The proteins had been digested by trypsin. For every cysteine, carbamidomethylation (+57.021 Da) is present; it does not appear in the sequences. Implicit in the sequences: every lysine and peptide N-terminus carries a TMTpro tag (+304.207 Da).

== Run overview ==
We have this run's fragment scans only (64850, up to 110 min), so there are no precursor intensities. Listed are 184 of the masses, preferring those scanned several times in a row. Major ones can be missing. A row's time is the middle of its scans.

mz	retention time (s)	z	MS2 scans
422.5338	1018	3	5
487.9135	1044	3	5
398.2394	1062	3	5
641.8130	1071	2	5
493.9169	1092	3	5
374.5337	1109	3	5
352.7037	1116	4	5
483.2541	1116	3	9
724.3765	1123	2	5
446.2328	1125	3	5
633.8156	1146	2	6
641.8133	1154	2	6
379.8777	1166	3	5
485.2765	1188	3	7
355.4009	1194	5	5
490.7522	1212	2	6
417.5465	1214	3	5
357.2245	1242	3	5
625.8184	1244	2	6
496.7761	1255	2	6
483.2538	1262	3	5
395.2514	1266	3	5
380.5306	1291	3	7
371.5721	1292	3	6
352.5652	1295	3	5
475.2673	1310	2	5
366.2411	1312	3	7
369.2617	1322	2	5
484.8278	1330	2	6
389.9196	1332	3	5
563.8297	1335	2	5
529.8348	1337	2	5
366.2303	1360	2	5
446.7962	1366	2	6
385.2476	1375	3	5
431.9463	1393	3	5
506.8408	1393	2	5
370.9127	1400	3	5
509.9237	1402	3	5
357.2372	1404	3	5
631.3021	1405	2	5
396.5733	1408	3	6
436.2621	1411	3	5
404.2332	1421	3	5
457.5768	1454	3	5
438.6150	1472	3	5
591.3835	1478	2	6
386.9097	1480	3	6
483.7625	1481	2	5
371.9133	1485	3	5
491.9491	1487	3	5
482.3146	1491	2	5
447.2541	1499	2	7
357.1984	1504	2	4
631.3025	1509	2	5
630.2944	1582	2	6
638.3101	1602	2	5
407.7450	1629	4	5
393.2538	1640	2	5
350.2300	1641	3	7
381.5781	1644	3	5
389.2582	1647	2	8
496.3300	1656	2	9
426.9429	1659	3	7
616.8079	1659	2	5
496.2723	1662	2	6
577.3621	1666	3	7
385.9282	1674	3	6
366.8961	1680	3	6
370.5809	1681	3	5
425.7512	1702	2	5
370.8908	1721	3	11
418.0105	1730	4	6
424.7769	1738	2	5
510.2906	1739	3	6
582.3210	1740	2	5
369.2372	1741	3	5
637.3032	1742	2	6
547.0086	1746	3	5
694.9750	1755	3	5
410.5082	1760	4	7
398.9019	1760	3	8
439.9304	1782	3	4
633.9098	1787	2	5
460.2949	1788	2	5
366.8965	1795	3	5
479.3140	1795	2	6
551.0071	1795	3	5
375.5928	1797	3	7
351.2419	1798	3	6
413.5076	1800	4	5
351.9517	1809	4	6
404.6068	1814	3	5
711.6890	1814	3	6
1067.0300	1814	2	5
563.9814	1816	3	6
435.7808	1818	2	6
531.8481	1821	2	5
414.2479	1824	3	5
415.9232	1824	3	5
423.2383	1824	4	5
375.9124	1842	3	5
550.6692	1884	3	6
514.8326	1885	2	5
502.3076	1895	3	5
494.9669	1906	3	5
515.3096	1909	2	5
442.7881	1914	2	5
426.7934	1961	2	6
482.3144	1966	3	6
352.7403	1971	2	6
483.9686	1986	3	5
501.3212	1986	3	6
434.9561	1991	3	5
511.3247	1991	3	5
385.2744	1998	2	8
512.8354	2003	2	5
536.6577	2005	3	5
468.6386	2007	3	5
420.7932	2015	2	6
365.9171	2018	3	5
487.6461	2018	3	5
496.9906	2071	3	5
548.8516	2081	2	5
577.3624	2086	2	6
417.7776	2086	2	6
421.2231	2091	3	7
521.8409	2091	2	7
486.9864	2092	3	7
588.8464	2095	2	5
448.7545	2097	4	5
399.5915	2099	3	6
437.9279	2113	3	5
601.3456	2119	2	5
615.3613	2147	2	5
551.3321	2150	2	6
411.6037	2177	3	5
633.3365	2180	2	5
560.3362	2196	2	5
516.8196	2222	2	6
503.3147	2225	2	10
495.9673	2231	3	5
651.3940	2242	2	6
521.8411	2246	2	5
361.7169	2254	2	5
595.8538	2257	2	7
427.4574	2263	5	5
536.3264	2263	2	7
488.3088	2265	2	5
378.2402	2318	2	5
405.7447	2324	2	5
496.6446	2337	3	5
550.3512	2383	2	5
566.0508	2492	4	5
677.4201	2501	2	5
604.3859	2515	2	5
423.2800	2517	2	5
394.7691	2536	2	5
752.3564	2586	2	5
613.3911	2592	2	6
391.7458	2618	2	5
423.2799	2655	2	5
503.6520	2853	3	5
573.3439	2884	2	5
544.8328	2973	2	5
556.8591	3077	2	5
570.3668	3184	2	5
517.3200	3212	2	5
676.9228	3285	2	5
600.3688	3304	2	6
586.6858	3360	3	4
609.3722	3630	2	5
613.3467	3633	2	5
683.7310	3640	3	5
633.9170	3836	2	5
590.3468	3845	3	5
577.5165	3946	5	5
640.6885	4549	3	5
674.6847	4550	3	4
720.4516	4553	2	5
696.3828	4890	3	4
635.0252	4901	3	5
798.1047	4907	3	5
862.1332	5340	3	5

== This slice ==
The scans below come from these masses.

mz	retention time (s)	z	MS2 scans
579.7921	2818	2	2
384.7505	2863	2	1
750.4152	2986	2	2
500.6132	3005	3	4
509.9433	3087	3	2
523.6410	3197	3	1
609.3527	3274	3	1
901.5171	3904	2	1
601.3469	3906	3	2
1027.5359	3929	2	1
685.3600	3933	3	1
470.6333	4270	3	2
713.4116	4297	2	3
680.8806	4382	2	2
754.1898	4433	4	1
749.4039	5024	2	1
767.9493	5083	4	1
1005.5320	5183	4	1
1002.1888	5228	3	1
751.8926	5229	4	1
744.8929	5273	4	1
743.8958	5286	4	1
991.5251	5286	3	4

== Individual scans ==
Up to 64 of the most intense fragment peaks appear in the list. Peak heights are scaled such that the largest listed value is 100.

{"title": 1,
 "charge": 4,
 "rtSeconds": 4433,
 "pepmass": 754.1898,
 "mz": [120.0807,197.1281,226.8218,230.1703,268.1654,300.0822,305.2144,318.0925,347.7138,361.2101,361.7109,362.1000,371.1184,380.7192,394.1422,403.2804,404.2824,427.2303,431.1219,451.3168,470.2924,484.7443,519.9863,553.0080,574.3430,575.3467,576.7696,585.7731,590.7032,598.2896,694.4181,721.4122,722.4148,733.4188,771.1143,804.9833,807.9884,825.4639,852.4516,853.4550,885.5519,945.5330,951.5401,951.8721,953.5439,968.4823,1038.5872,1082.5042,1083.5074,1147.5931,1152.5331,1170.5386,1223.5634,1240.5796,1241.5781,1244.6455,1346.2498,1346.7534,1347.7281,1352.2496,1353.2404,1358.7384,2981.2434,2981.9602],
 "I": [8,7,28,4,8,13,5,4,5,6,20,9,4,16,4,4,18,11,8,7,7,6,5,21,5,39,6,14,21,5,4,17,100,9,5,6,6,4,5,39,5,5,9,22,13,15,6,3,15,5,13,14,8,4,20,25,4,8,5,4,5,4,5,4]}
Sequence: KSDGKEVIPSDELLQSLSR
Reliability: 0.90
Ion assignments: 305.2144 (whole tag) | 470.2924 (b3++) | 519.9863 (b6+++) | 553.0080 (b7+++) | 590.7032 (b8+++) | 733.4188 (b12+++) | 771.1143 (b13+++) | 885.5519 (b8++) | 945.5330 (y8+) | 1147.5931 (y10+) | 1244.6455 (y11+)

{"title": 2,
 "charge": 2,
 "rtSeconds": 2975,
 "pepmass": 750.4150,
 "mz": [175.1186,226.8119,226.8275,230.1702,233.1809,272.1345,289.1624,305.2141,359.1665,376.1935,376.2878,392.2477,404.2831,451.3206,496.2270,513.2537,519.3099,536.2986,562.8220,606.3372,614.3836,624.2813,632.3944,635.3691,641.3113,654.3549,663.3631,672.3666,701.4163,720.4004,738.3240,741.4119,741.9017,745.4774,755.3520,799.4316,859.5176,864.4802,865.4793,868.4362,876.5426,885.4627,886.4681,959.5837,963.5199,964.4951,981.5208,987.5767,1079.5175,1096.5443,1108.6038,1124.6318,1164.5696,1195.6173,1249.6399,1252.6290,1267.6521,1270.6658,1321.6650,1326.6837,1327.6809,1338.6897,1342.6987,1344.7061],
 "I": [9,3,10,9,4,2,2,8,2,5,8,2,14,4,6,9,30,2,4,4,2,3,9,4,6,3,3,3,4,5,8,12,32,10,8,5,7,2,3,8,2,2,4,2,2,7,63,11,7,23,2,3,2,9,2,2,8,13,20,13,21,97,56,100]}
Sequence: VDLLNQHSNR
Reliability: 0.99
Ion assignments: 175.1186 (y1+) | 272.1345 (y2-NH3+) | 289.1624 (y2+) | 305.2141 (whole tag) | 359.1665 (y3-NH3+) | 376.1935 (y3+) | 376.2878 (a1+) | 404.2831 (b1+) | 496.2270 (y4-NH3+) | 513.2537 (y4+) | 519.3099 (b2+) | 562.8220 (b7++) | 606.3372 (b8++) | 614.3836 (b3-H2O+) | 624.2813 (y5-NH3+) | 632.3944 (b3+) | 641.3113 (y5+) | 654.3549 (b9-H2O++) | 663.3631 (b9++) | 738.3240 (y6-NH3+) | 741.4119 (prec-H2O++) | 741.9017 (prec-NH3++) | 745.4774 (b4+) | 755.3520 (y6+) | 859.5176 (b5+) | 868.4362 (y7+) | 959.5837 (a6+) | 963.5199 (y8-H2O+) | 964.4951 (y8-NH3+) | 981.5208 (y8+) | 987.5767 (b6+) | 1079.5175 (y9-NH3+) | 1096.5443 (y9+) | 1124.6318 (b7+)

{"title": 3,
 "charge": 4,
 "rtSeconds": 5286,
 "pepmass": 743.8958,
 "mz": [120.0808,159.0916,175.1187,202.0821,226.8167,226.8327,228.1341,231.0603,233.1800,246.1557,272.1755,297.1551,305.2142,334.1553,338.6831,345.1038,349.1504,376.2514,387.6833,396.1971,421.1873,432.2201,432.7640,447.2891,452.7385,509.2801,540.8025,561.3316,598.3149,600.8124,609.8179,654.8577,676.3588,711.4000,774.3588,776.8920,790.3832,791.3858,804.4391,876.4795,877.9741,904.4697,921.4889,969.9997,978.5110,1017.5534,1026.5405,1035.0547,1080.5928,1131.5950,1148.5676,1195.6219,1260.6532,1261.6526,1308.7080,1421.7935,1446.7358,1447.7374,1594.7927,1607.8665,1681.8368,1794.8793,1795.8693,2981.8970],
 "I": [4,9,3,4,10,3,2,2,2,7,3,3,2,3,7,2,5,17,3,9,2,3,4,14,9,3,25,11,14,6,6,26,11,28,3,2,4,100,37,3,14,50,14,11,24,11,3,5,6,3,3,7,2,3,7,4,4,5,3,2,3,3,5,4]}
Sequence: AANDDLLNSFWLLDSEKGEAR
Reliability: 0.99
Ion assignments: 120.0808 (imm F) | 159.0916 (imm W) | 175.1187 (y1+) | 202.0821 (int(NS)) | 228.1341 (int(LN)) | 231.0603 (int(DD)) | 246.1557 (y2+) | 305.2142 (whole tag) | 334.1553 (int(FW)) | 345.1038 (int(NDD)) | 349.1504 (int(NSF)) | 376.2514 (b1+) | 421.1873 (int(SFW)) | 432.2201 (y4+) | 432.7640 (y5++) | 447.2891 (b2+) | 540.8025 (y7++) | 561.3316 (b3+) | 598.3149 (y8++) | 654.8577 (y9++) | 676.3588 (b4+) | 711.4000 (y10++) | 774.3588 (b5-NH3+) | 791.3858 (b5+) | 804.4391 (y11++) | 876.4795 (a6+) | 877.9741 (y12++) | 904.4697 (b6+) | 921.4889 (y13++) | 969.9997 (y14-NH3++) | 978.5110 (y14++) | 1017.5534 (b7+) | 1026.5405 (y15-NH3++) | 1035.0547 (y15++) | 1080.5928 (y7+) | 1131.5950 (b8+) | 1195.6219 (y8+) | 1308.7080 (y9+) | 1421.7935 (y10+) | 1607.8665 (y11+)

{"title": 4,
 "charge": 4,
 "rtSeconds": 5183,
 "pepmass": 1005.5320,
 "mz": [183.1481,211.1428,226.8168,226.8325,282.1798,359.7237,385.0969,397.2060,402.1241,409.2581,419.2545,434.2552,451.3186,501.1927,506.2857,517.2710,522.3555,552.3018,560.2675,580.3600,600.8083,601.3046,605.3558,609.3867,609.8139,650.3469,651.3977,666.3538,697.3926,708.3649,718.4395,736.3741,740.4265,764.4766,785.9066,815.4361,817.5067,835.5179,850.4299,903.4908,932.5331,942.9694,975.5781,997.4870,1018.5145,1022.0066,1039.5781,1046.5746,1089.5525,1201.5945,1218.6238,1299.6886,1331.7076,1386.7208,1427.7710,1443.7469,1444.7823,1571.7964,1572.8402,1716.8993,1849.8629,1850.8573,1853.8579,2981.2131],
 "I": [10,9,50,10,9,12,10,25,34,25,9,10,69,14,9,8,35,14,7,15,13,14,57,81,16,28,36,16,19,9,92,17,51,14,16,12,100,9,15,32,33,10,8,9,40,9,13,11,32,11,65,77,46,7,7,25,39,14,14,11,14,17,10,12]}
Sequence: TPGHPEVGYTAGVETTTGPLGQGIANAVGM(ox)AIAEK
Reliability: 0.90
Ion assignments: 409.2581 (y5-H2O++) | 451.3186 (y1+) | 580.3600 (y2+) | 651.3977 (y3+) | 697.3926 (b4+) | 736.3741 (b12++) | 764.4766 (y4+) | 785.9066 (b13++) | 817.5067 (y5-H2O+) | 835.5179 (y5+) | 850.4299 (b14++) | 975.5781 (y7-CH4SO+) | 1039.5781 (y7+)
Apparently also in the isolation window: NSVLVDNGDLIQGSPLADYMSAK (3+), giving 506.2857 (b2+) | 522.3555 (y2+) | 605.3558 (b3+) | 609.3867 (y3+) | 718.4395 (b4+) | 740.4265 (y4+) | 903.4908 (y5+) | 932.5331 (b6+) | 1018.5145 (y6+) | 1046.5746 (b7+) | 1089.5525 (y7+) | 1218.6238 (b9+) | 1299.6886 (y9+) | 1331.7076 (b10+) | 1386.7208 (y10+) | 1443.7469 (y11+) | 1444.7823 (b11+) | 1571.7964 (y12+) | 1572.8402 (b12+) | 1716.8993 (b14+)

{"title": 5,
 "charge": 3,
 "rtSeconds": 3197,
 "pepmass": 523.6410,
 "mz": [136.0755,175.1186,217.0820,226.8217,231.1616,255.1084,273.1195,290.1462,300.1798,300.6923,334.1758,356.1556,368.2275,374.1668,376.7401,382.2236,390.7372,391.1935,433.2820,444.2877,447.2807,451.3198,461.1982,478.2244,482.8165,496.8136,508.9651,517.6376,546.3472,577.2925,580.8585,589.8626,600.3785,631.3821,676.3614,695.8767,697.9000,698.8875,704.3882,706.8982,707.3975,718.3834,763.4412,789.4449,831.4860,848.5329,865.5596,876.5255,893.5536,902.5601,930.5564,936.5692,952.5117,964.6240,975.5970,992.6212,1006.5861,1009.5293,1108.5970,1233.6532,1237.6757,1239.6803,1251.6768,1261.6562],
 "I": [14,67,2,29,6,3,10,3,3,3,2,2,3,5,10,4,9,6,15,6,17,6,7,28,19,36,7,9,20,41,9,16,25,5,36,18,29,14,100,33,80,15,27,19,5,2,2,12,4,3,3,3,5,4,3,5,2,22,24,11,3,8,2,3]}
Sequence: RVGYLVVSTDR
Reliability: 0.99
Ion assignments: 136.0755 (imm Y) | 175.1186 (y1+) | 217.0820 (int(TD)) | 231.1616 (b1++) | 273.1195 (y2-NH3+) | 290.1462 (y2+) | 300.6923 (b3-NH3++) | 334.1758 (int(GYL)) | 374.1668 (y3-NH3+) | 382.2236 (b4-NH3++) | 390.7372 (b4++) | 391.1935 (y3+) | 447.2807 (b5++) | 461.1982 (y4-NH3+) | 478.2244 (y4+) | 496.8136 (b6++) | 517.6376 (prec-H2O+++) | 546.3472 (b7++) | 577.2925 (y5+) | 580.8585 (b8-H2O++) | 589.8626 (b8++) | 600.3785 (b3-NH3+) | 631.3821 (b9-H2O++) | 676.3614 (y6+) | 697.9000 (b10++) | 763.4412 (b4-NH3+) | 789.4449 (y7+) | 865.5596 (a5+) | 876.5255 (b5-NH3+) | 893.5536 (b5+) | 952.5117 (y8+) | 964.6240 (a6+) | 975.5970 (b6-NH3+) | 992.6212 (b6+) | 1009.5293 (y9+) | 1108.5970 (y10+)

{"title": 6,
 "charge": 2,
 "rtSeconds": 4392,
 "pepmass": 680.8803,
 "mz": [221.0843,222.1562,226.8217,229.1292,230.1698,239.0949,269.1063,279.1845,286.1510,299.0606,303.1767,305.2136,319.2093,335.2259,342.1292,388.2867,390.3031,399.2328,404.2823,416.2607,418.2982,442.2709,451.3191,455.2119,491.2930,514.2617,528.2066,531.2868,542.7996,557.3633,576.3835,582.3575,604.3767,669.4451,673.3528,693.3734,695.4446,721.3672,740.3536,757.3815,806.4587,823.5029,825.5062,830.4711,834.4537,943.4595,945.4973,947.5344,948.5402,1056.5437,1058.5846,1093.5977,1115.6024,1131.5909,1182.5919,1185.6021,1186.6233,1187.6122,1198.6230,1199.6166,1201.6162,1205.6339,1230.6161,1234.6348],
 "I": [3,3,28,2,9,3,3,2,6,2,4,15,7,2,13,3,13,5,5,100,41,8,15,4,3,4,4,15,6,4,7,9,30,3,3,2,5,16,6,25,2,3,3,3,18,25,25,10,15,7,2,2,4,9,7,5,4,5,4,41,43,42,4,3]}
Sequence: LWPEDIGAR
Reliability: 0.99
Ion assignments: 229.1292 (y2-NH3+) | 286.1510 (y3-NH3+) | 303.1767 (y3+) | 305.2136 (whole tag) | 342.1292 (int(PED)) | 390.3031 (a1+) | 399.2328 (y4-NH3+) | 416.2607 (y4+) | 418.2982 (b1+) | 455.2119 (int(PEDI)) | 514.2617 (y5-NH3+) | 528.2066 (int(WPED)) | 531.2868 (y5+) | 576.3835 (a2+) | 604.3767 (b2+) | 740.3536 (y7-NH3+) | 757.3815 (y7+) | 830.4711 (b4+) | 943.4595 (y8+) | 945.4973 (b5+) | 1058.5846 (b6+) | 1115.6024 (b7+)

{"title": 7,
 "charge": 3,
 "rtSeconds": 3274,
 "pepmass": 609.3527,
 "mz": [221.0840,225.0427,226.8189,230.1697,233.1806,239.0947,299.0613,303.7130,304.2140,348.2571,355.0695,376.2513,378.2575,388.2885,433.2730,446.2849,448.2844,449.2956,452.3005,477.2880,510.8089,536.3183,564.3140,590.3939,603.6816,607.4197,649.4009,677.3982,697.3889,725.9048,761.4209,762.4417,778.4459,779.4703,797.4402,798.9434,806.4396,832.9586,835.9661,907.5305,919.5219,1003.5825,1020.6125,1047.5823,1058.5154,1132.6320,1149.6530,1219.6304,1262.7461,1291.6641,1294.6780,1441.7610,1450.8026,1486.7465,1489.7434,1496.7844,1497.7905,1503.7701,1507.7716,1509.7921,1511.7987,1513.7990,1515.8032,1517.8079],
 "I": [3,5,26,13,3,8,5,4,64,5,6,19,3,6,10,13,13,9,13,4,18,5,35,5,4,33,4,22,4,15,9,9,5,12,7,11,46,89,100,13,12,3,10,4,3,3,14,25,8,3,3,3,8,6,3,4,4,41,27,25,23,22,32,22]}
Sequence: AGMIEIQGDKR
Reliability: 0.99
Ion assignments: 304.2140 (y2++) | 348.2571 (a1+) | 376.2513 (b1+) | 433.2730 (b2+) | 510.8089 (y6++) | 536.3183 (a3+) | 564.3140 (b3+) | 590.3939 (y2-NH3+) | 603.6816 (prec-NH3+++) | 607.4197 (y2+) | 649.4009 (a4+) | 677.3982 (b4+) | 697.3889 (y9++) | 725.9048 (y10++) | 762.4417 (y4-NH3+) | 778.4459 (a5+) | 779.4703 (y4+) | 806.4396 (b5+) | 907.5305 (y5+) | 919.5219 (b6+) | 1003.5825 (y6-NH3+) | 1020.6125 (y6+) | 1047.5823 (b7+) | 1132.6320 (y7-NH3+) | 1149.6530 (y7+) | 1219.6304 (b9+) | 1262.7461 (y8+) | 1450.8026 (y10+)

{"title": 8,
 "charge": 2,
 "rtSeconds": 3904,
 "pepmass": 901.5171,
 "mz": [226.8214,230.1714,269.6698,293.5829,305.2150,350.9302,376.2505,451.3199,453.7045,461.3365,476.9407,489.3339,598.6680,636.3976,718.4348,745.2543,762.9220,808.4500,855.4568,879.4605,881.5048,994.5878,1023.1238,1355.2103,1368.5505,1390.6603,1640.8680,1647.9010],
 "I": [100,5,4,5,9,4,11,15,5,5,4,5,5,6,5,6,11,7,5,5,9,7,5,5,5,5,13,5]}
Sequence: AITQYIGDNAK
Reliability: 0.99
Ion assignments: 305.2150 (whole tag) | 376.2505 (b1+) | 451.3199 (y1+) | 461.3365 (a2+) | 489.3339 (b2+) | 636.3976 (y3+) | 718.4348 (b4+) | 808.4500 (y5+) | 881.5048 (b5+) | 994.5878 (b6+)

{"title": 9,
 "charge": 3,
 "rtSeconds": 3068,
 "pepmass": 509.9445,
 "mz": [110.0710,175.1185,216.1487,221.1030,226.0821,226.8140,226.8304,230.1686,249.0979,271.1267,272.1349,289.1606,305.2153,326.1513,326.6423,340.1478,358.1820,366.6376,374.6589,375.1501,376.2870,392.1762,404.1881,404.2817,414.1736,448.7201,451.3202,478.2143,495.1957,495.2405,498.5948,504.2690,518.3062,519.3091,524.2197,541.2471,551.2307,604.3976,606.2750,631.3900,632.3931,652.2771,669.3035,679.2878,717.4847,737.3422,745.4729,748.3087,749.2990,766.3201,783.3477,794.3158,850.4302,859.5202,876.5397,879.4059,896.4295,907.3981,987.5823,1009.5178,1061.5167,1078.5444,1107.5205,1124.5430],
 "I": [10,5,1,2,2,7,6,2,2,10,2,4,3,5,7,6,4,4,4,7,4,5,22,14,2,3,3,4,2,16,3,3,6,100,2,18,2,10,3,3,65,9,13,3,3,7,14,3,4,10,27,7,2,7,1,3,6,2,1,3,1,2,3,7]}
Compared with scan 2, the neutral mass is about 28.00 Da heavier. Recurring here: that scan's b1+, b2+, b3+, b4+, b5+, b6+, y1+ and y2+. Moved by the same mass: that scan's y3+ to 404.1881, y4+ to 541.2471, y5+ to 669.3035, y6+ to 783.3477, y7+ to 896.4295.
Sequence: VDLLNQHS(fo)NR
Reliability: 0.90
Ion assignments: 110.0710 (imm H) | 175.1185 (y1+) | 271.1267 (y4++) | 272.1349 (y2-NH3+) | 289.1606 (y2+) | 305.2153 (whole tag) | 326.1513 (y5-H2O++) | 326.6423 (y5-NH3++) | 376.2870 (a1+) | 392.1762 (y6++) | 404.1881 (y3+) | 404.2817 (b1+) | 448.7201 (y7++) | 495.1957 (int(NQHS(fo))) | 504.2690 (prec-NH3+++) | 519.3091 (b2+) | 524.2197 (y4-NH3+) | 541.2471 (y4+) | 604.3976 (a3+) | 632.3931 (b3+) | 652.2771 (y5-NH3+) | 669.3035 (y5+) | 717.4847 (a4+) | 745.4729 (b4+) | 766.3201 (y6-NH3+) | 783.3477 (y6+) | 859.5202 (b5+) | 879.4059 (y7-NH3+) | 896.4295 (y7+) | 987.5823 (b6+) | 1009.5178 (y8+) | 1107.5205 (y9-NH3+) | 1124.5430 (y9+)

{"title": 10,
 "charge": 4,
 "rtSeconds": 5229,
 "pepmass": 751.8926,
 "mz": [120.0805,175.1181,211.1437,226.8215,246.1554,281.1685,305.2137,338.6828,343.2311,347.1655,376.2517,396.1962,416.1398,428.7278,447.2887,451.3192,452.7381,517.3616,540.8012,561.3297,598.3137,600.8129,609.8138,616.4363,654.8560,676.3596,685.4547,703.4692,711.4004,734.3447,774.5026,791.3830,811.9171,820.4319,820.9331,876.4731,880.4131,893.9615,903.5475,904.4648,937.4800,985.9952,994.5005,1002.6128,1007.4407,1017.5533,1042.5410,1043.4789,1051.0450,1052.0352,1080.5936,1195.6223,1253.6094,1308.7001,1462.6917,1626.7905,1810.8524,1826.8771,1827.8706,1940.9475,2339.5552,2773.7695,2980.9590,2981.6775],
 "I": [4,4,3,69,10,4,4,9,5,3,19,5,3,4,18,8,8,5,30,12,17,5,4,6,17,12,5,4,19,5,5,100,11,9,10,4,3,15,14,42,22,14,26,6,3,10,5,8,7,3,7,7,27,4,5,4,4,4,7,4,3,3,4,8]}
Compared with scan 3, this peptide measures about 31.99 Da heavier. Shared peaks include scan 3's y2+, y7+, y7++, y8+, y8++, y9+, y9++ and y10++. Shifted by that mass, divided by the ion's charge: scan 3's y11++ to 820.4319, y12++ to 893.9615, y13++ to 937.4800, y14++ to 994.5005, y15++ to 1051.0450.
Sequence: AANDDLLNSFW(diox)LLDSEKGEAR
Reliability: 0.90
Ion assignments: 120.0805 (imm F) | 175.1181 (y1+) | 246.1554 (y2+) | 305.2137 (whole tag) | 376.2517 (b1+) | 416.1398 (int(ANDD)) | 447.2887 (b2+) | 540.8012 (y7++) | 561.3297 (b3+) | 598.3137 (y8++) | 654.8560 (y9++) | 676.3596 (b4+) | 711.4004 (y10++) | 791.3830 (b5+) | 811.9171 (y11-NH3++) | 820.4319 (y11++) | 820.9331 (y11++ 13C) | 876.4731 (a6+) | 893.9615 (y12++) | 904.4648 (b6+) | 937.4800 (y13++) | 985.9952 (y14-NH3++) | 994.5005 (y14++) | 1017.5533 (b7+) | 1042.5410 (y15-NH3++) | 1051.0450 (y15++) | 1080.5936 (y7+) | 1195.6223 (y8+) | 1308.7001 (y9+)

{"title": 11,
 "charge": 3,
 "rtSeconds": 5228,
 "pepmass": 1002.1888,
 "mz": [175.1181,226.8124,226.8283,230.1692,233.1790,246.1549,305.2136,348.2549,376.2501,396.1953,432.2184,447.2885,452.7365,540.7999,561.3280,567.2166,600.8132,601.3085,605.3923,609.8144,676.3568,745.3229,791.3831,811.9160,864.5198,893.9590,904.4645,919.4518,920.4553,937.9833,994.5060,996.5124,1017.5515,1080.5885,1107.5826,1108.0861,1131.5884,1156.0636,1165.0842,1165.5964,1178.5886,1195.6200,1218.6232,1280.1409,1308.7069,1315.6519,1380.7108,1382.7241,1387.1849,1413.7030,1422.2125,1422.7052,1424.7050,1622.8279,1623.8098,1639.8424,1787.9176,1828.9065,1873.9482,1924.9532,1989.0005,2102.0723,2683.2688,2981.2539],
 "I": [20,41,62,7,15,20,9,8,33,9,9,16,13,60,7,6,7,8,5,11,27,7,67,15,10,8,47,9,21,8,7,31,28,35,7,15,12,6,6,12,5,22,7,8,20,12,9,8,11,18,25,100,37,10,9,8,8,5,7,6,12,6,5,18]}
The same neutral mass as scan 10, in a different charge state and at about the same time. The peaks in common include scan 10's y1+, y2+, y7+, y7++, y8+, y9+, y12++ and y14++.
Sequence: AANDDLLNSFW(diox)LLDSEKGEAR
Reliability: 0.90
Ion assignments: 175.1181 (y1+) | 246.1549 (y2+) | 305.2136 (whole tag) | 348.2549 (a1+) | 376.2501 (b1+) | 432.2184 (y4+) | 447.2885 (b2+) | 540.7999 (y7++) | 561.3280 (b3+) | 567.2166 (int(NSFW(diox))) | 676.3568 (b4+) | 791.3831 (b5+) | 811.9160 (y11-NH3++) | 864.5198 (y5+) | 893.9590 (y12++) | 904.4645 (b6+) | 994.5060 (y14++) | 996.5124 (prec-NH3+++) | 1017.5515 (b7+) | 1080.5885 (y7+) | 1107.5826 (y16++) | 1108.0861 (y16++ 13C) | 1131.5884 (b8+) | 1165.0842 (y17++) | 1178.5886 (y8-NH3+) | 1195.6200 (y8+) | 1218.6232 (b9+) | 1308.7069 (y9+) | 1622.8279 (y11-NH3+) | 1639.8424 (y11+) | 1873.9482 (y13+) | 1924.9532 (b14+)

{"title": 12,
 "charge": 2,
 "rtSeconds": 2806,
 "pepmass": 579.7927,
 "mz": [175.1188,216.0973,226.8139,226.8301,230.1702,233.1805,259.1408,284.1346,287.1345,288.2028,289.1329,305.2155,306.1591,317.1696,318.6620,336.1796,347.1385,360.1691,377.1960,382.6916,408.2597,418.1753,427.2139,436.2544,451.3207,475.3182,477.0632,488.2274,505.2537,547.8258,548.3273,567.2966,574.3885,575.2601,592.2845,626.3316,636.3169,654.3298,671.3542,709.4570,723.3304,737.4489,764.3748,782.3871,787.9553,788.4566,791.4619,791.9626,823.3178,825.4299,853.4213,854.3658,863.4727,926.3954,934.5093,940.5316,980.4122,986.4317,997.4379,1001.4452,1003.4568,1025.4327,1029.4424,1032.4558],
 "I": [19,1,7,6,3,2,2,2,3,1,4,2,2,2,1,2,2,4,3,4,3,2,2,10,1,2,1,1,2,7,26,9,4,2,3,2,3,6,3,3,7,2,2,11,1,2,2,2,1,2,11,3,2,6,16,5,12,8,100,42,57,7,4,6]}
Sequence: MMSQAMR
Reliability: 0.99
Ion assignments: 175.1188 (y1+) | 287.1345 (int(SQA)) | 289.1329 (y2-NH3+) | 305.2155 (whole tag) | 306.1591 (y2+) | 347.1385 (int(MSQ)) | 360.1691 (y3-NH3+) | 377.1960 (y3+) | 408.2597 (a1+) | 418.1753 (int(MSQA)) | 436.2544 (b1+) | 488.2274 (y4-NH3+) | 505.2537 (y4+) | 567.2966 (b2+) | 575.2601 (y5-NH3+) | 592.2845 (y5+) | 626.3316 (a3+) | 636.3169 (b3-H2O+) | 654.3298 (b3+) | 723.3304 (y6+) | 764.3748 (b4-H2O+) | 782.3871 (b4+) | 825.4299 (a5+) | 853.4213 (b5+)

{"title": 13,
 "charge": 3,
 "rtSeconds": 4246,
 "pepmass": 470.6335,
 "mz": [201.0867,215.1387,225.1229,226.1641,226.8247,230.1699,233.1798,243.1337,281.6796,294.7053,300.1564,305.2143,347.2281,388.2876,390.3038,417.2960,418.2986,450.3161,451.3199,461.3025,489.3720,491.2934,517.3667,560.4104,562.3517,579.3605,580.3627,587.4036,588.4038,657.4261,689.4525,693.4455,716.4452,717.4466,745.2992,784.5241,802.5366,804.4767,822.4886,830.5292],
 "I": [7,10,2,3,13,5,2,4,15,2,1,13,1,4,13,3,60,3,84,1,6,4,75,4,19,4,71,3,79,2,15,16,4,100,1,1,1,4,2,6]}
Sequence: LVAELEK
Reliability: 0.99
Ion assignments: 201.0867 (int(AE)) | 215.1387 (int(EL-CO)) | 225.1229 (int(EL-H2O)) | 226.1641 (y1++) | 243.1337 (int(EL)) | 281.6796 (y2-H2O++) | 300.1564 (int(VAE)) | 305.2143 (whole tag) | 347.2281 (y3++) | 390.3038 (a1+) | 418.2986 (b1+) | 451.3199 (y1+) | 489.3720 (a2+) | 517.3667 (b2+) | 560.4104 (a3+) | 562.3517 (y2-H2O+) | 580.3627 (y2+) | 588.4038 (b3+) | 689.4525 (a4+) | 693.4455 (y3+) | 717.4466 (b4+) | 802.5366 (a5+) | 804.4767 (y4-H2O+) | 822.4886 (y4+) | 830.5292 (b5+)

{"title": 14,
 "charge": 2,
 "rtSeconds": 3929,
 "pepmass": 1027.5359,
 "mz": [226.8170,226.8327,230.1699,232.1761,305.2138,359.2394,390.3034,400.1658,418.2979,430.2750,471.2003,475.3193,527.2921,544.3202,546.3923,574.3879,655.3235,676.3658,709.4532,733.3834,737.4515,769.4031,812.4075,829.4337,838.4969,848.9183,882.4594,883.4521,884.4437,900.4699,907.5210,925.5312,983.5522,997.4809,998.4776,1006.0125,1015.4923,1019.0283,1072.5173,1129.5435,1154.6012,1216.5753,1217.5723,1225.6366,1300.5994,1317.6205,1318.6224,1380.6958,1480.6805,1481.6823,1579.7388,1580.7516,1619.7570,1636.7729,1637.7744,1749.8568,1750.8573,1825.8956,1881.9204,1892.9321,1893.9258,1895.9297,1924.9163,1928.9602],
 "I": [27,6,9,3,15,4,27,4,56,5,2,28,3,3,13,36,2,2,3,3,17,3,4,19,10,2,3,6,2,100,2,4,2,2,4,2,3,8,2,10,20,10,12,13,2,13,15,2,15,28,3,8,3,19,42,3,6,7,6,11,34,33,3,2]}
Sequence: IGVYTSGGDAPGMNAAIR
Reliability: 0.99
Ion assignments: 305.2138 (whole tag) | 359.2394 (y3+) | 390.3034 (a1+) | 400.1658 (int(PGMN)) | 418.2979 (b1+) | 430.2750 (y4+) | 471.2003 (int(PGMNA)) | 475.3193 (b2+) | 527.2921 (y5-NH3+) | 544.3202 (y5+) | 546.3923 (a3+) | 574.3879 (b3+) | 709.4532 (a4+) | 737.4515 (b4+) | 812.4075 (y8-NH3+) | 829.4337 (y8+) | 838.4969 (b5+) | 883.4521 (y9-NH3+) | 900.4699 (y9+) | 907.5210 (b6-H2O+) | 925.5312 (b6+) | 997.4809 (y10-H2O+) | 998.4776 (y10-NH3+) | 1015.4923 (y10+) | 1019.0283 (prec-NH3++) | 1072.5173 (y11+) | 1129.5435 (y12+) | 1154.6012 (b9+) | 1216.5753 (y13+) | 1217.5723 (y13+ 13C) | 1225.6366 (b10+) | 1300.5994 (y14-NH3+) | 1317.6205 (y14+) | 1318.6224 (y14+ 13C) | 1480.6805 (y15+) | 1579.7388 (y16+) | 1619.7570 (y17-NH3+) | 1636.7729 (y17+)

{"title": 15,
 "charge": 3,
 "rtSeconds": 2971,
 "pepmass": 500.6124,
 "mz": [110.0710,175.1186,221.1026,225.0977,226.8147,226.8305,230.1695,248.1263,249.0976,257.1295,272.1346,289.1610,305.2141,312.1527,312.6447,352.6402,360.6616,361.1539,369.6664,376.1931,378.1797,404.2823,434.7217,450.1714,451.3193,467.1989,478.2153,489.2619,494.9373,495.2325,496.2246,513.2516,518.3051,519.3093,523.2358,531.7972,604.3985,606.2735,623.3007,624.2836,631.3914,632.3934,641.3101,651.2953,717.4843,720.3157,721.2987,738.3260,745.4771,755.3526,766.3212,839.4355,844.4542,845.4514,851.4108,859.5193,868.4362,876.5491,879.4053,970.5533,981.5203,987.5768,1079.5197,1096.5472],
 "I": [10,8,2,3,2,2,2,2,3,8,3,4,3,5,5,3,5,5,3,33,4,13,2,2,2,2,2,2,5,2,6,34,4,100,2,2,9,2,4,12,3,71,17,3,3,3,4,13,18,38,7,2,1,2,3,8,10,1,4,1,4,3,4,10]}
The same neutral mass as scan 2, at another charge and at about the same time. Shared peaks include that scan's y2+, y3+, y4+, y5+, y6+, y7+, y8+ and y9+.
Sequence: VDLLNQHSNR
Reliability: 0.99
Ion assignments: 110.0710 (imm H) | 175.1186 (y1+) | 225.0977 (int(HS)) | 248.1263 (y4-H2O++) | 257.1295 (y4++) | 272.1346 (y2-NH3+) | 289.1610 (y2+) | 305.2141 (whole tag) | 312.1527 (y5-H2O++) | 312.6447 (y5-NH3++) | 369.6664 (y6-NH3++) | 376.1931 (y3+) | 378.1797 (y6++) | 404.2823 (b1+) | 434.7217 (y7++) | 467.1989 (int(NQHS)) | 494.9373 (prec-NH3+++) | 496.2246 (y4-NH3+) | 513.2516 (y4+) | 519.3093 (b2+) | 604.3985 (a3+) | 623.3007 (y5-H2O+) | 624.2836 (y5-NH3+) | 632.3934 (b3+) | 641.3101 (y5+) | 717.4843 (a4+) | 738.3260 (y6-NH3+) | 745.4771 (b4+) | 755.3526 (y6+) | 851.4108 (y7-NH3+) | 859.5193 (b5+) | 868.4362 (y7+) | 970.5533 (b6-NH3+) | 981.5203 (y8+) | 987.5768 (b6+) | 1079.5197 (y9-NH3+) | 1096.5472 (y9+)

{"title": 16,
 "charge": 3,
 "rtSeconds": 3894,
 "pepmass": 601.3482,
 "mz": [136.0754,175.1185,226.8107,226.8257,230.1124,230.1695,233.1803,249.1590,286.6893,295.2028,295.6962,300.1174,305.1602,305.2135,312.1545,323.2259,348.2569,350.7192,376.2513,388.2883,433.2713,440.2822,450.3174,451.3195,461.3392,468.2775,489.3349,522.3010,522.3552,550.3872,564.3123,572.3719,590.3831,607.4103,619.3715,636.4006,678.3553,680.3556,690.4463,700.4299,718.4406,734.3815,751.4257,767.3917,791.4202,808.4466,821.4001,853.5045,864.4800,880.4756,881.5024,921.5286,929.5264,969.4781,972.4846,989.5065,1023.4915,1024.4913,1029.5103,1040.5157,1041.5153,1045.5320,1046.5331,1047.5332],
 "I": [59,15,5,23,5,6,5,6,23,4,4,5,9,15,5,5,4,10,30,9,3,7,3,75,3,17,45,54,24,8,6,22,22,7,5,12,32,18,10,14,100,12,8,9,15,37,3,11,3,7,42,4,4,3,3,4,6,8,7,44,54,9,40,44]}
The same neutral mass as scan 8, at another charge and at about the same time. Recurring here: that scan's b1+, b2+, b4+, b5+, y1+, y3+ and y5+.
Sequence: AITQYIGDNAK
Reliability: 0.99
Ion assignments: 136.0754 (imm Y) | 230.1124 (int(TQ)) | 305.2135 (whole tag) | 348.2569 (a1+) | 376.2513 (b1+) | 451.3195 (y1+) | 461.3392 (a2+) | 489.3349 (b2+) | 522.3552 (y2+) | 572.3719 (b3-H2O+) | 590.3831 (b3+) | 619.3715 (y3-NH3+) | 636.4006 (y3+) | 690.4463 (a4+) | 700.4299 (b4-H2O+) | 718.4406 (b4+) | 751.4257 (y4+) | 791.4202 (y5-NH3+) | 808.4466 (y5+) | 853.5045 (a5+) | 864.4800 (b5-NH3+) | 881.5024 (b5+) | 921.5286 (y6+)
Apparently also in the isolation window: YPDSIFR (2+), giving 175.1185 (y1+) | 522.3010 (y4+) | 680.3556 (b3+) | 734.3815 (y6+) | 767.3917 (b4+) | 880.4756 (b5+)

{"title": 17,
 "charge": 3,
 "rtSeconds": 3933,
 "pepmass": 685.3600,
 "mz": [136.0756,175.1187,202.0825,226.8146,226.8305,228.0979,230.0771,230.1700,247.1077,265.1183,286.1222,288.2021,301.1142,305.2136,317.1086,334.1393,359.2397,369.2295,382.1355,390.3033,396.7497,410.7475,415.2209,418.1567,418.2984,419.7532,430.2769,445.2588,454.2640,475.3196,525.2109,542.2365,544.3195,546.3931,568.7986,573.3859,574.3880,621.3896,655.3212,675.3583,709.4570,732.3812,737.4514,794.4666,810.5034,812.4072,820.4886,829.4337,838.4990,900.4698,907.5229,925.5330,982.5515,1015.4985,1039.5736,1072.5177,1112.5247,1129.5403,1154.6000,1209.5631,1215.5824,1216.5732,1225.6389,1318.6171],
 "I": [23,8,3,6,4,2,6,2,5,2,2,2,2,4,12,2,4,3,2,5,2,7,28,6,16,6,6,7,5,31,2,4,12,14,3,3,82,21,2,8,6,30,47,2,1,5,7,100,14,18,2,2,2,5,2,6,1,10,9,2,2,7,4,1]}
Same neutral mass as scan 14, at another charge and at about the same time. Recurring here: that scan's y4+, y5+, y8+, y9+, y10+, y11+, y12+ and y13+.
Sequence: IGVYTSGGDAPGMNAAIR
Reliability: 0.99
Ion assignments: 136.0756 (imm Y) | 175.1187 (y1+) | 202.0825 (int(SGG)) | 230.0771 (int(GGD)) | 247.1077 (int(YT-H2O)) | 265.1183 (int(YT)) | 286.1222 (int(PGM)) | 288.2021 (y2+) | 301.1142 (int(GGDA)) | 305.2136 (whole tag) | 317.1086 (int(SGGD)) | 359.2397 (y3+) | 390.3033 (a1+) | 415.2209 (y8++) | 418.2984 (b1+) | 430.2769 (y4+) | 475.3196 (b2+) | 542.2365 (int(PGMNAA)) | 544.3195 (y5+) | 546.3931 (a3+) | 574.3880 (b3+) | 675.3583 (y6+) | 709.4570 (a4+) | 732.3812 (y7+) | 737.4514 (b4+) | 810.5034 (a5+) | 812.4072 (y8-NH3+) | 820.4886 (b5-H2O+) | 829.4337 (y8+) | 838.4990 (b5+) | 900.4698 (y9+) | 907.5229 (b6-H2O+) | 925.5330 (b6+) | 982.5515 (b7+) | 1015.4985 (y10+) | 1039.5736 (b8+) | 1072.5177 (y11+) | 1129.5403 (y12+) | 1154.6000 (b9+) | 1216.5732 (y13+) | 1225.6389 (b10+)

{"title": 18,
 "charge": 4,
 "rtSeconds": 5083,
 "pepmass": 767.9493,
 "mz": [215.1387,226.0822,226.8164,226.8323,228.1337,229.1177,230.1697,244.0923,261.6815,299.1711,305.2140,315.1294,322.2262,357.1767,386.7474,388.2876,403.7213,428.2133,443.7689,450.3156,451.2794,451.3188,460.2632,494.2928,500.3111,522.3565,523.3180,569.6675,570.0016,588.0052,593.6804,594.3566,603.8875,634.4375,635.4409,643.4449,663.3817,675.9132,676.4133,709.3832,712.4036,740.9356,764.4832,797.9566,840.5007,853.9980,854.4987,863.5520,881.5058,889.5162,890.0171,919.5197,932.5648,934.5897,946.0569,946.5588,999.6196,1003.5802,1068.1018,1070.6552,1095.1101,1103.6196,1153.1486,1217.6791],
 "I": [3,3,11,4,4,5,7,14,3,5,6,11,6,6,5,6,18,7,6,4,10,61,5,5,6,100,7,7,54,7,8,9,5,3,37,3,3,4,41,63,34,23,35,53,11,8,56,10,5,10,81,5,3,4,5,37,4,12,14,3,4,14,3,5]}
Sequence: FAADPIKENIAINEAVEIAK
Reliability: 0.99
Ion assignments: 226.0822 (int(EN-H2O)) | 228.1337 (int(NI)) | 229.1177 (int(VE)) | 244.0923 (int(EN)) | 261.6815 (y2++) | 299.1711 (int(NIA)) | 305.2140 (whole tag) | 315.1294 (int(NEA)) | 357.1767 (int(ENI)) | 428.2133 (int(ENIA)) | 451.3188 (y1+) | 522.3565 (y2+) | 523.3180 (b2+) | 594.3566 (b3+) | 635.4409 (y3+) | 643.4449 (int(PIK)) | 676.4133 (b7++) | 709.3832 (b4+) | 740.9356 (b8++) | 764.4832 (y4+) | 797.9566 (b9++) | 854.4987 (b10++) | 863.5520 (y5+) | 881.5058 (b11-NH3++) | 890.0171 (b11++) | 919.5197 (b6+) | 934.5897 (y6+) | 946.5588 (b12++) | 999.6196 (int(PIKENI)) | 1003.5802 (b13++) | 1068.1018 (b14++) | 1095.1101 (b15-NH3++) | 1103.6196 (b15++) | 1153.1486 (b16++) | 1217.6791 (b17++)

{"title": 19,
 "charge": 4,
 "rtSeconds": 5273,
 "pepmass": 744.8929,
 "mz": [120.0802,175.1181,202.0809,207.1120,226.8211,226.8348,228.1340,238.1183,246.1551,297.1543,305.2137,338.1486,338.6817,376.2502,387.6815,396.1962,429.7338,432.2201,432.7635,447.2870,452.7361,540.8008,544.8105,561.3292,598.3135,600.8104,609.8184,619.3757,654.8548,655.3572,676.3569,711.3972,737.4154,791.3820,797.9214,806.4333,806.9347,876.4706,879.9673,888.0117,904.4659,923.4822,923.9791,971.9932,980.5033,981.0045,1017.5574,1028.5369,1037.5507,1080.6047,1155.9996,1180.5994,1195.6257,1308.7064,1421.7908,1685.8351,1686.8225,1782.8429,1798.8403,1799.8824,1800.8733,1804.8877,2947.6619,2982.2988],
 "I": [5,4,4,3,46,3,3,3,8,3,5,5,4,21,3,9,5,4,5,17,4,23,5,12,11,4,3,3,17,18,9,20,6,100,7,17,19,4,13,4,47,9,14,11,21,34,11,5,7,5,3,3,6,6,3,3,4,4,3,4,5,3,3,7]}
Compared with scan 3, the neutral mass is about 3.99 Da heavier. Recurring here: that scan's y5++, y7++, y8+, y8++, y9+, y9++, y10+ and y10++. Shifted by that mass, divided by the ion's charge: scan 3's y11++ to 806.4333, y12++ to 879.9673, y13++ to 923.4822, y14++ to 980.5033.
Sequence: AANDDLLNSFW(kyn)LLDSEKGEAR
Reliability: 0.90
Ion assignments: 120.0802 (imm F) | 175.1181 (y1+) | 202.0809 (int(NS)) | 228.1340 (int(LN)) | 246.1551 (y2+) | 305.2137 (whole tag) | 338.1486 (int(FW(kyn))) | 376.2502 (b1+) | 432.2201 (y4+) | 432.7635 (y5++) | 447.2870 (b2+) | 540.8008 (y7++) | 561.3292 (b3+) | 598.3135 (y8++) | 619.3757 (int(EKG)) | 654.8548 (y9++) | 655.3572 (y9++ 13C) | 676.3569 (b4+) | 711.3972 (y10++) | 791.3820 (b5+) | 797.9214 (y11-NH3++) | 806.4333 (y11++) | 806.9347 (y11++ 13C) | 876.4706 (a6+) | 879.9673 (y12++) | 904.4659 (b6+) | 923.4822 (y13++) | 923.9791 (y13++ 13C) | 971.9932 (y14-NH3++) | 980.5033 (y14++) | 981.0045 (y14++ 13C) | 1017.5574 (b7+) | 1028.5369 (y15-NH3++) | 1195.6257 (y8+) | 1308.7064 (y9+) | 1421.7908 (y10+)

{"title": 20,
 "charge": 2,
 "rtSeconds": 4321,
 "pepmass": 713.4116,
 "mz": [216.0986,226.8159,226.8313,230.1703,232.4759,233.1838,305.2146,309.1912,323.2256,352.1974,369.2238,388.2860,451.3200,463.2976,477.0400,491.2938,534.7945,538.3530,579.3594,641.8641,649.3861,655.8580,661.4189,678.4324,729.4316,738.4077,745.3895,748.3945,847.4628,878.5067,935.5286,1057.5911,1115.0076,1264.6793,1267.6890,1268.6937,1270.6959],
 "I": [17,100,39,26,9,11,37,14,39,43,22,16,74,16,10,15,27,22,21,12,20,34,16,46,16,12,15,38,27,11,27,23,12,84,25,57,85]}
Sequence: WGAEVPLPPR
Reliability: 0.99
Ion assignments: 305.2146 (whole tag) | 352.1974 (y3-NH3+) | 369.2238 (y3+) | 463.2976 (a1+) | 491.2938 (b1+) | 579.3594 (y5+) | 678.4324 (y6+) | 748.3945 (b4+) | 847.4628 (b5+) | 878.5067 (y8+) | 935.5286 (y9+) | 1057.5911 (b7+)

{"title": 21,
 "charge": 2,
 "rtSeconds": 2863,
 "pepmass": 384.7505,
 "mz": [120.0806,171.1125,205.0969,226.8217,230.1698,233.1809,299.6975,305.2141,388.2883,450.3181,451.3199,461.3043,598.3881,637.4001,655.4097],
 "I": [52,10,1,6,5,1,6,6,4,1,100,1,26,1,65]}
Sequence: unidentified

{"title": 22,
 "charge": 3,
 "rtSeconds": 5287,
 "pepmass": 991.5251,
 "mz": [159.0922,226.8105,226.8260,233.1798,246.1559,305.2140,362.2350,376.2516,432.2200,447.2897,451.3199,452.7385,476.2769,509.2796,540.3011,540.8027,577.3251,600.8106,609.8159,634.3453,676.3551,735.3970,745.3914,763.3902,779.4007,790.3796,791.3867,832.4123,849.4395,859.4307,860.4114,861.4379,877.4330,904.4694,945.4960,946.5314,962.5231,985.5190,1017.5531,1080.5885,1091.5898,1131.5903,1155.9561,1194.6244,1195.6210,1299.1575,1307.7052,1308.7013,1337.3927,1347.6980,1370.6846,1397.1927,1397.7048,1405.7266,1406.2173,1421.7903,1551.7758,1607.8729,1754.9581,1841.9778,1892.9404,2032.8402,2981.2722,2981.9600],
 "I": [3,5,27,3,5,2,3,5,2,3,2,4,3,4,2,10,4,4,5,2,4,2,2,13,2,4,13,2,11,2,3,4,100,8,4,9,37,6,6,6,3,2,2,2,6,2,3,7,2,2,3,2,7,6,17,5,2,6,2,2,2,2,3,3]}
The same neutral mass as scan 3, at another charge and at about the same time. The peaks in common include scan 3's y2+, y4+, y7+, y7++, y8+, y9+, y10+ and y11+.
Sequence: AANDDLLNSFWLLDSEKGEAR
Reliability: 0.99
Ion assignments: 159.0922 (imm W) | 246.1559 (y2+) | 305.2140 (whole tag) | 376.2516 (b1+) | 432.2200 (y4+) | 447.2897 (b2+) | 540.8027 (y7++) | 676.3551 (b4+) | 763.3902 (a5+) | 791.3867 (b5+) | 904.4694 (b6+) | 985.5190 (prec-H2O+++) | 1017.5531 (b7+) | 1080.5885 (y7+) | 1091.5898 (y16++) | 1131.5903 (b8+) | 1195.6210 (y8+) | 1299.1575 (y20++) | 1308.7013 (y9+) | 1347.6980 (b10-H2O+) | 1421.7903 (y10+) | 1551.7758 (b11+) | 1607.8729 (y11+) | 1754.9581 (y12+) | 1841.9778 (y13+)

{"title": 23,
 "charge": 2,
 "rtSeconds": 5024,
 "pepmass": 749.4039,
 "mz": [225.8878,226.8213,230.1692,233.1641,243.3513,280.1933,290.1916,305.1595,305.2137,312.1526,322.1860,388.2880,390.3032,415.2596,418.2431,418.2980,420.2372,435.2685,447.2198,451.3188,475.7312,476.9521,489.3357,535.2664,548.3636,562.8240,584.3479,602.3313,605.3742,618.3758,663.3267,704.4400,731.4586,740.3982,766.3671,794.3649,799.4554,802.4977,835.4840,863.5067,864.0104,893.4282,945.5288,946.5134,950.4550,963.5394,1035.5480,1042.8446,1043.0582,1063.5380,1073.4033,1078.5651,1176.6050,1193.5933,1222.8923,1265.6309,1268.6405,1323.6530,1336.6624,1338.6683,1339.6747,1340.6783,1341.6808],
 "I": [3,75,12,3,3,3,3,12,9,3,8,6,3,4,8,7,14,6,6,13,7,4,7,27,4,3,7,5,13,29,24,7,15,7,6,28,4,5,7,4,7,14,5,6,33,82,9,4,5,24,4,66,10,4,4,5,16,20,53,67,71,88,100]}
Sequence: DDQMVGLLFR
Reliability: 0.99
Ion assignments: 305.1595 (y2-NH3+) | 305.2137 (whole tag) | 322.1860 (y2+) | 418.2431 (y7++) | 420.2372 (b1+) | 435.2685 (y3+) | 535.2664 (b2+) | 605.3742 (y5+) | 663.3267 (b3+) | 704.4400 (y6+) | 740.3982 (prec-H2O++) | 766.3671 (a4+) | 794.3649 (b4+) | 835.4840 (y7+) | 893.4282 (b5+) | 946.5134 (y8-NH3+) | 950.4550 (b6+) | 963.5394 (y8+) | 1035.5480 (a7+) | 1063.5380 (b7+) | 1078.5651 (y9+) | 1176.6050 (b8+)

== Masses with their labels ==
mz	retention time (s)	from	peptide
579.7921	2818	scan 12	MMSQAMR
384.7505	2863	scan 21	not assigned
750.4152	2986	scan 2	VDLLNQHSNR
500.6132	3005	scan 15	VDLLNQHSNR
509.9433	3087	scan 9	VDLLNQHS(fo)NR
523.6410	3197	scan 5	RVGYLVVSTDR
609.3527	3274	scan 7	AGMIEIQGDKR
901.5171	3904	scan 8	AITQYIGDNAK
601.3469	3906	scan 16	AITQYIGDNAK
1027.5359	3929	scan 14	IGVYTSGGDAPGMNAAIR
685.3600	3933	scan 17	IGVYTSGGDAPGMNAAIR
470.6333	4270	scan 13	LVAELEK
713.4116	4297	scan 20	WGAEVPLPPR
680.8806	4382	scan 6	LWPEDIGAR
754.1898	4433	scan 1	KSDGKEVIPSDELLQSLSR
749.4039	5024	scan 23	DDQMVGLLFR
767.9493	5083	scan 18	FAADPIKENIAINEAVEIAK
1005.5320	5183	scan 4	TPGHPEVGYTAGVETTTGPLGQGIANAVGM(ox)AIAEK
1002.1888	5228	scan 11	AANDDLLNSFW(diox)LLDSEKGEAR
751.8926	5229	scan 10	AANDDLLNSFW(diox)LLDSEKGEAR
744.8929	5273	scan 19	AANDDLLNSFW(kyn)LLDSEKGEAR
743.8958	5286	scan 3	AANDDLLNSFWLLDSEKGEAR
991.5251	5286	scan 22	AANDDLLNSFWLLDSEKGEAR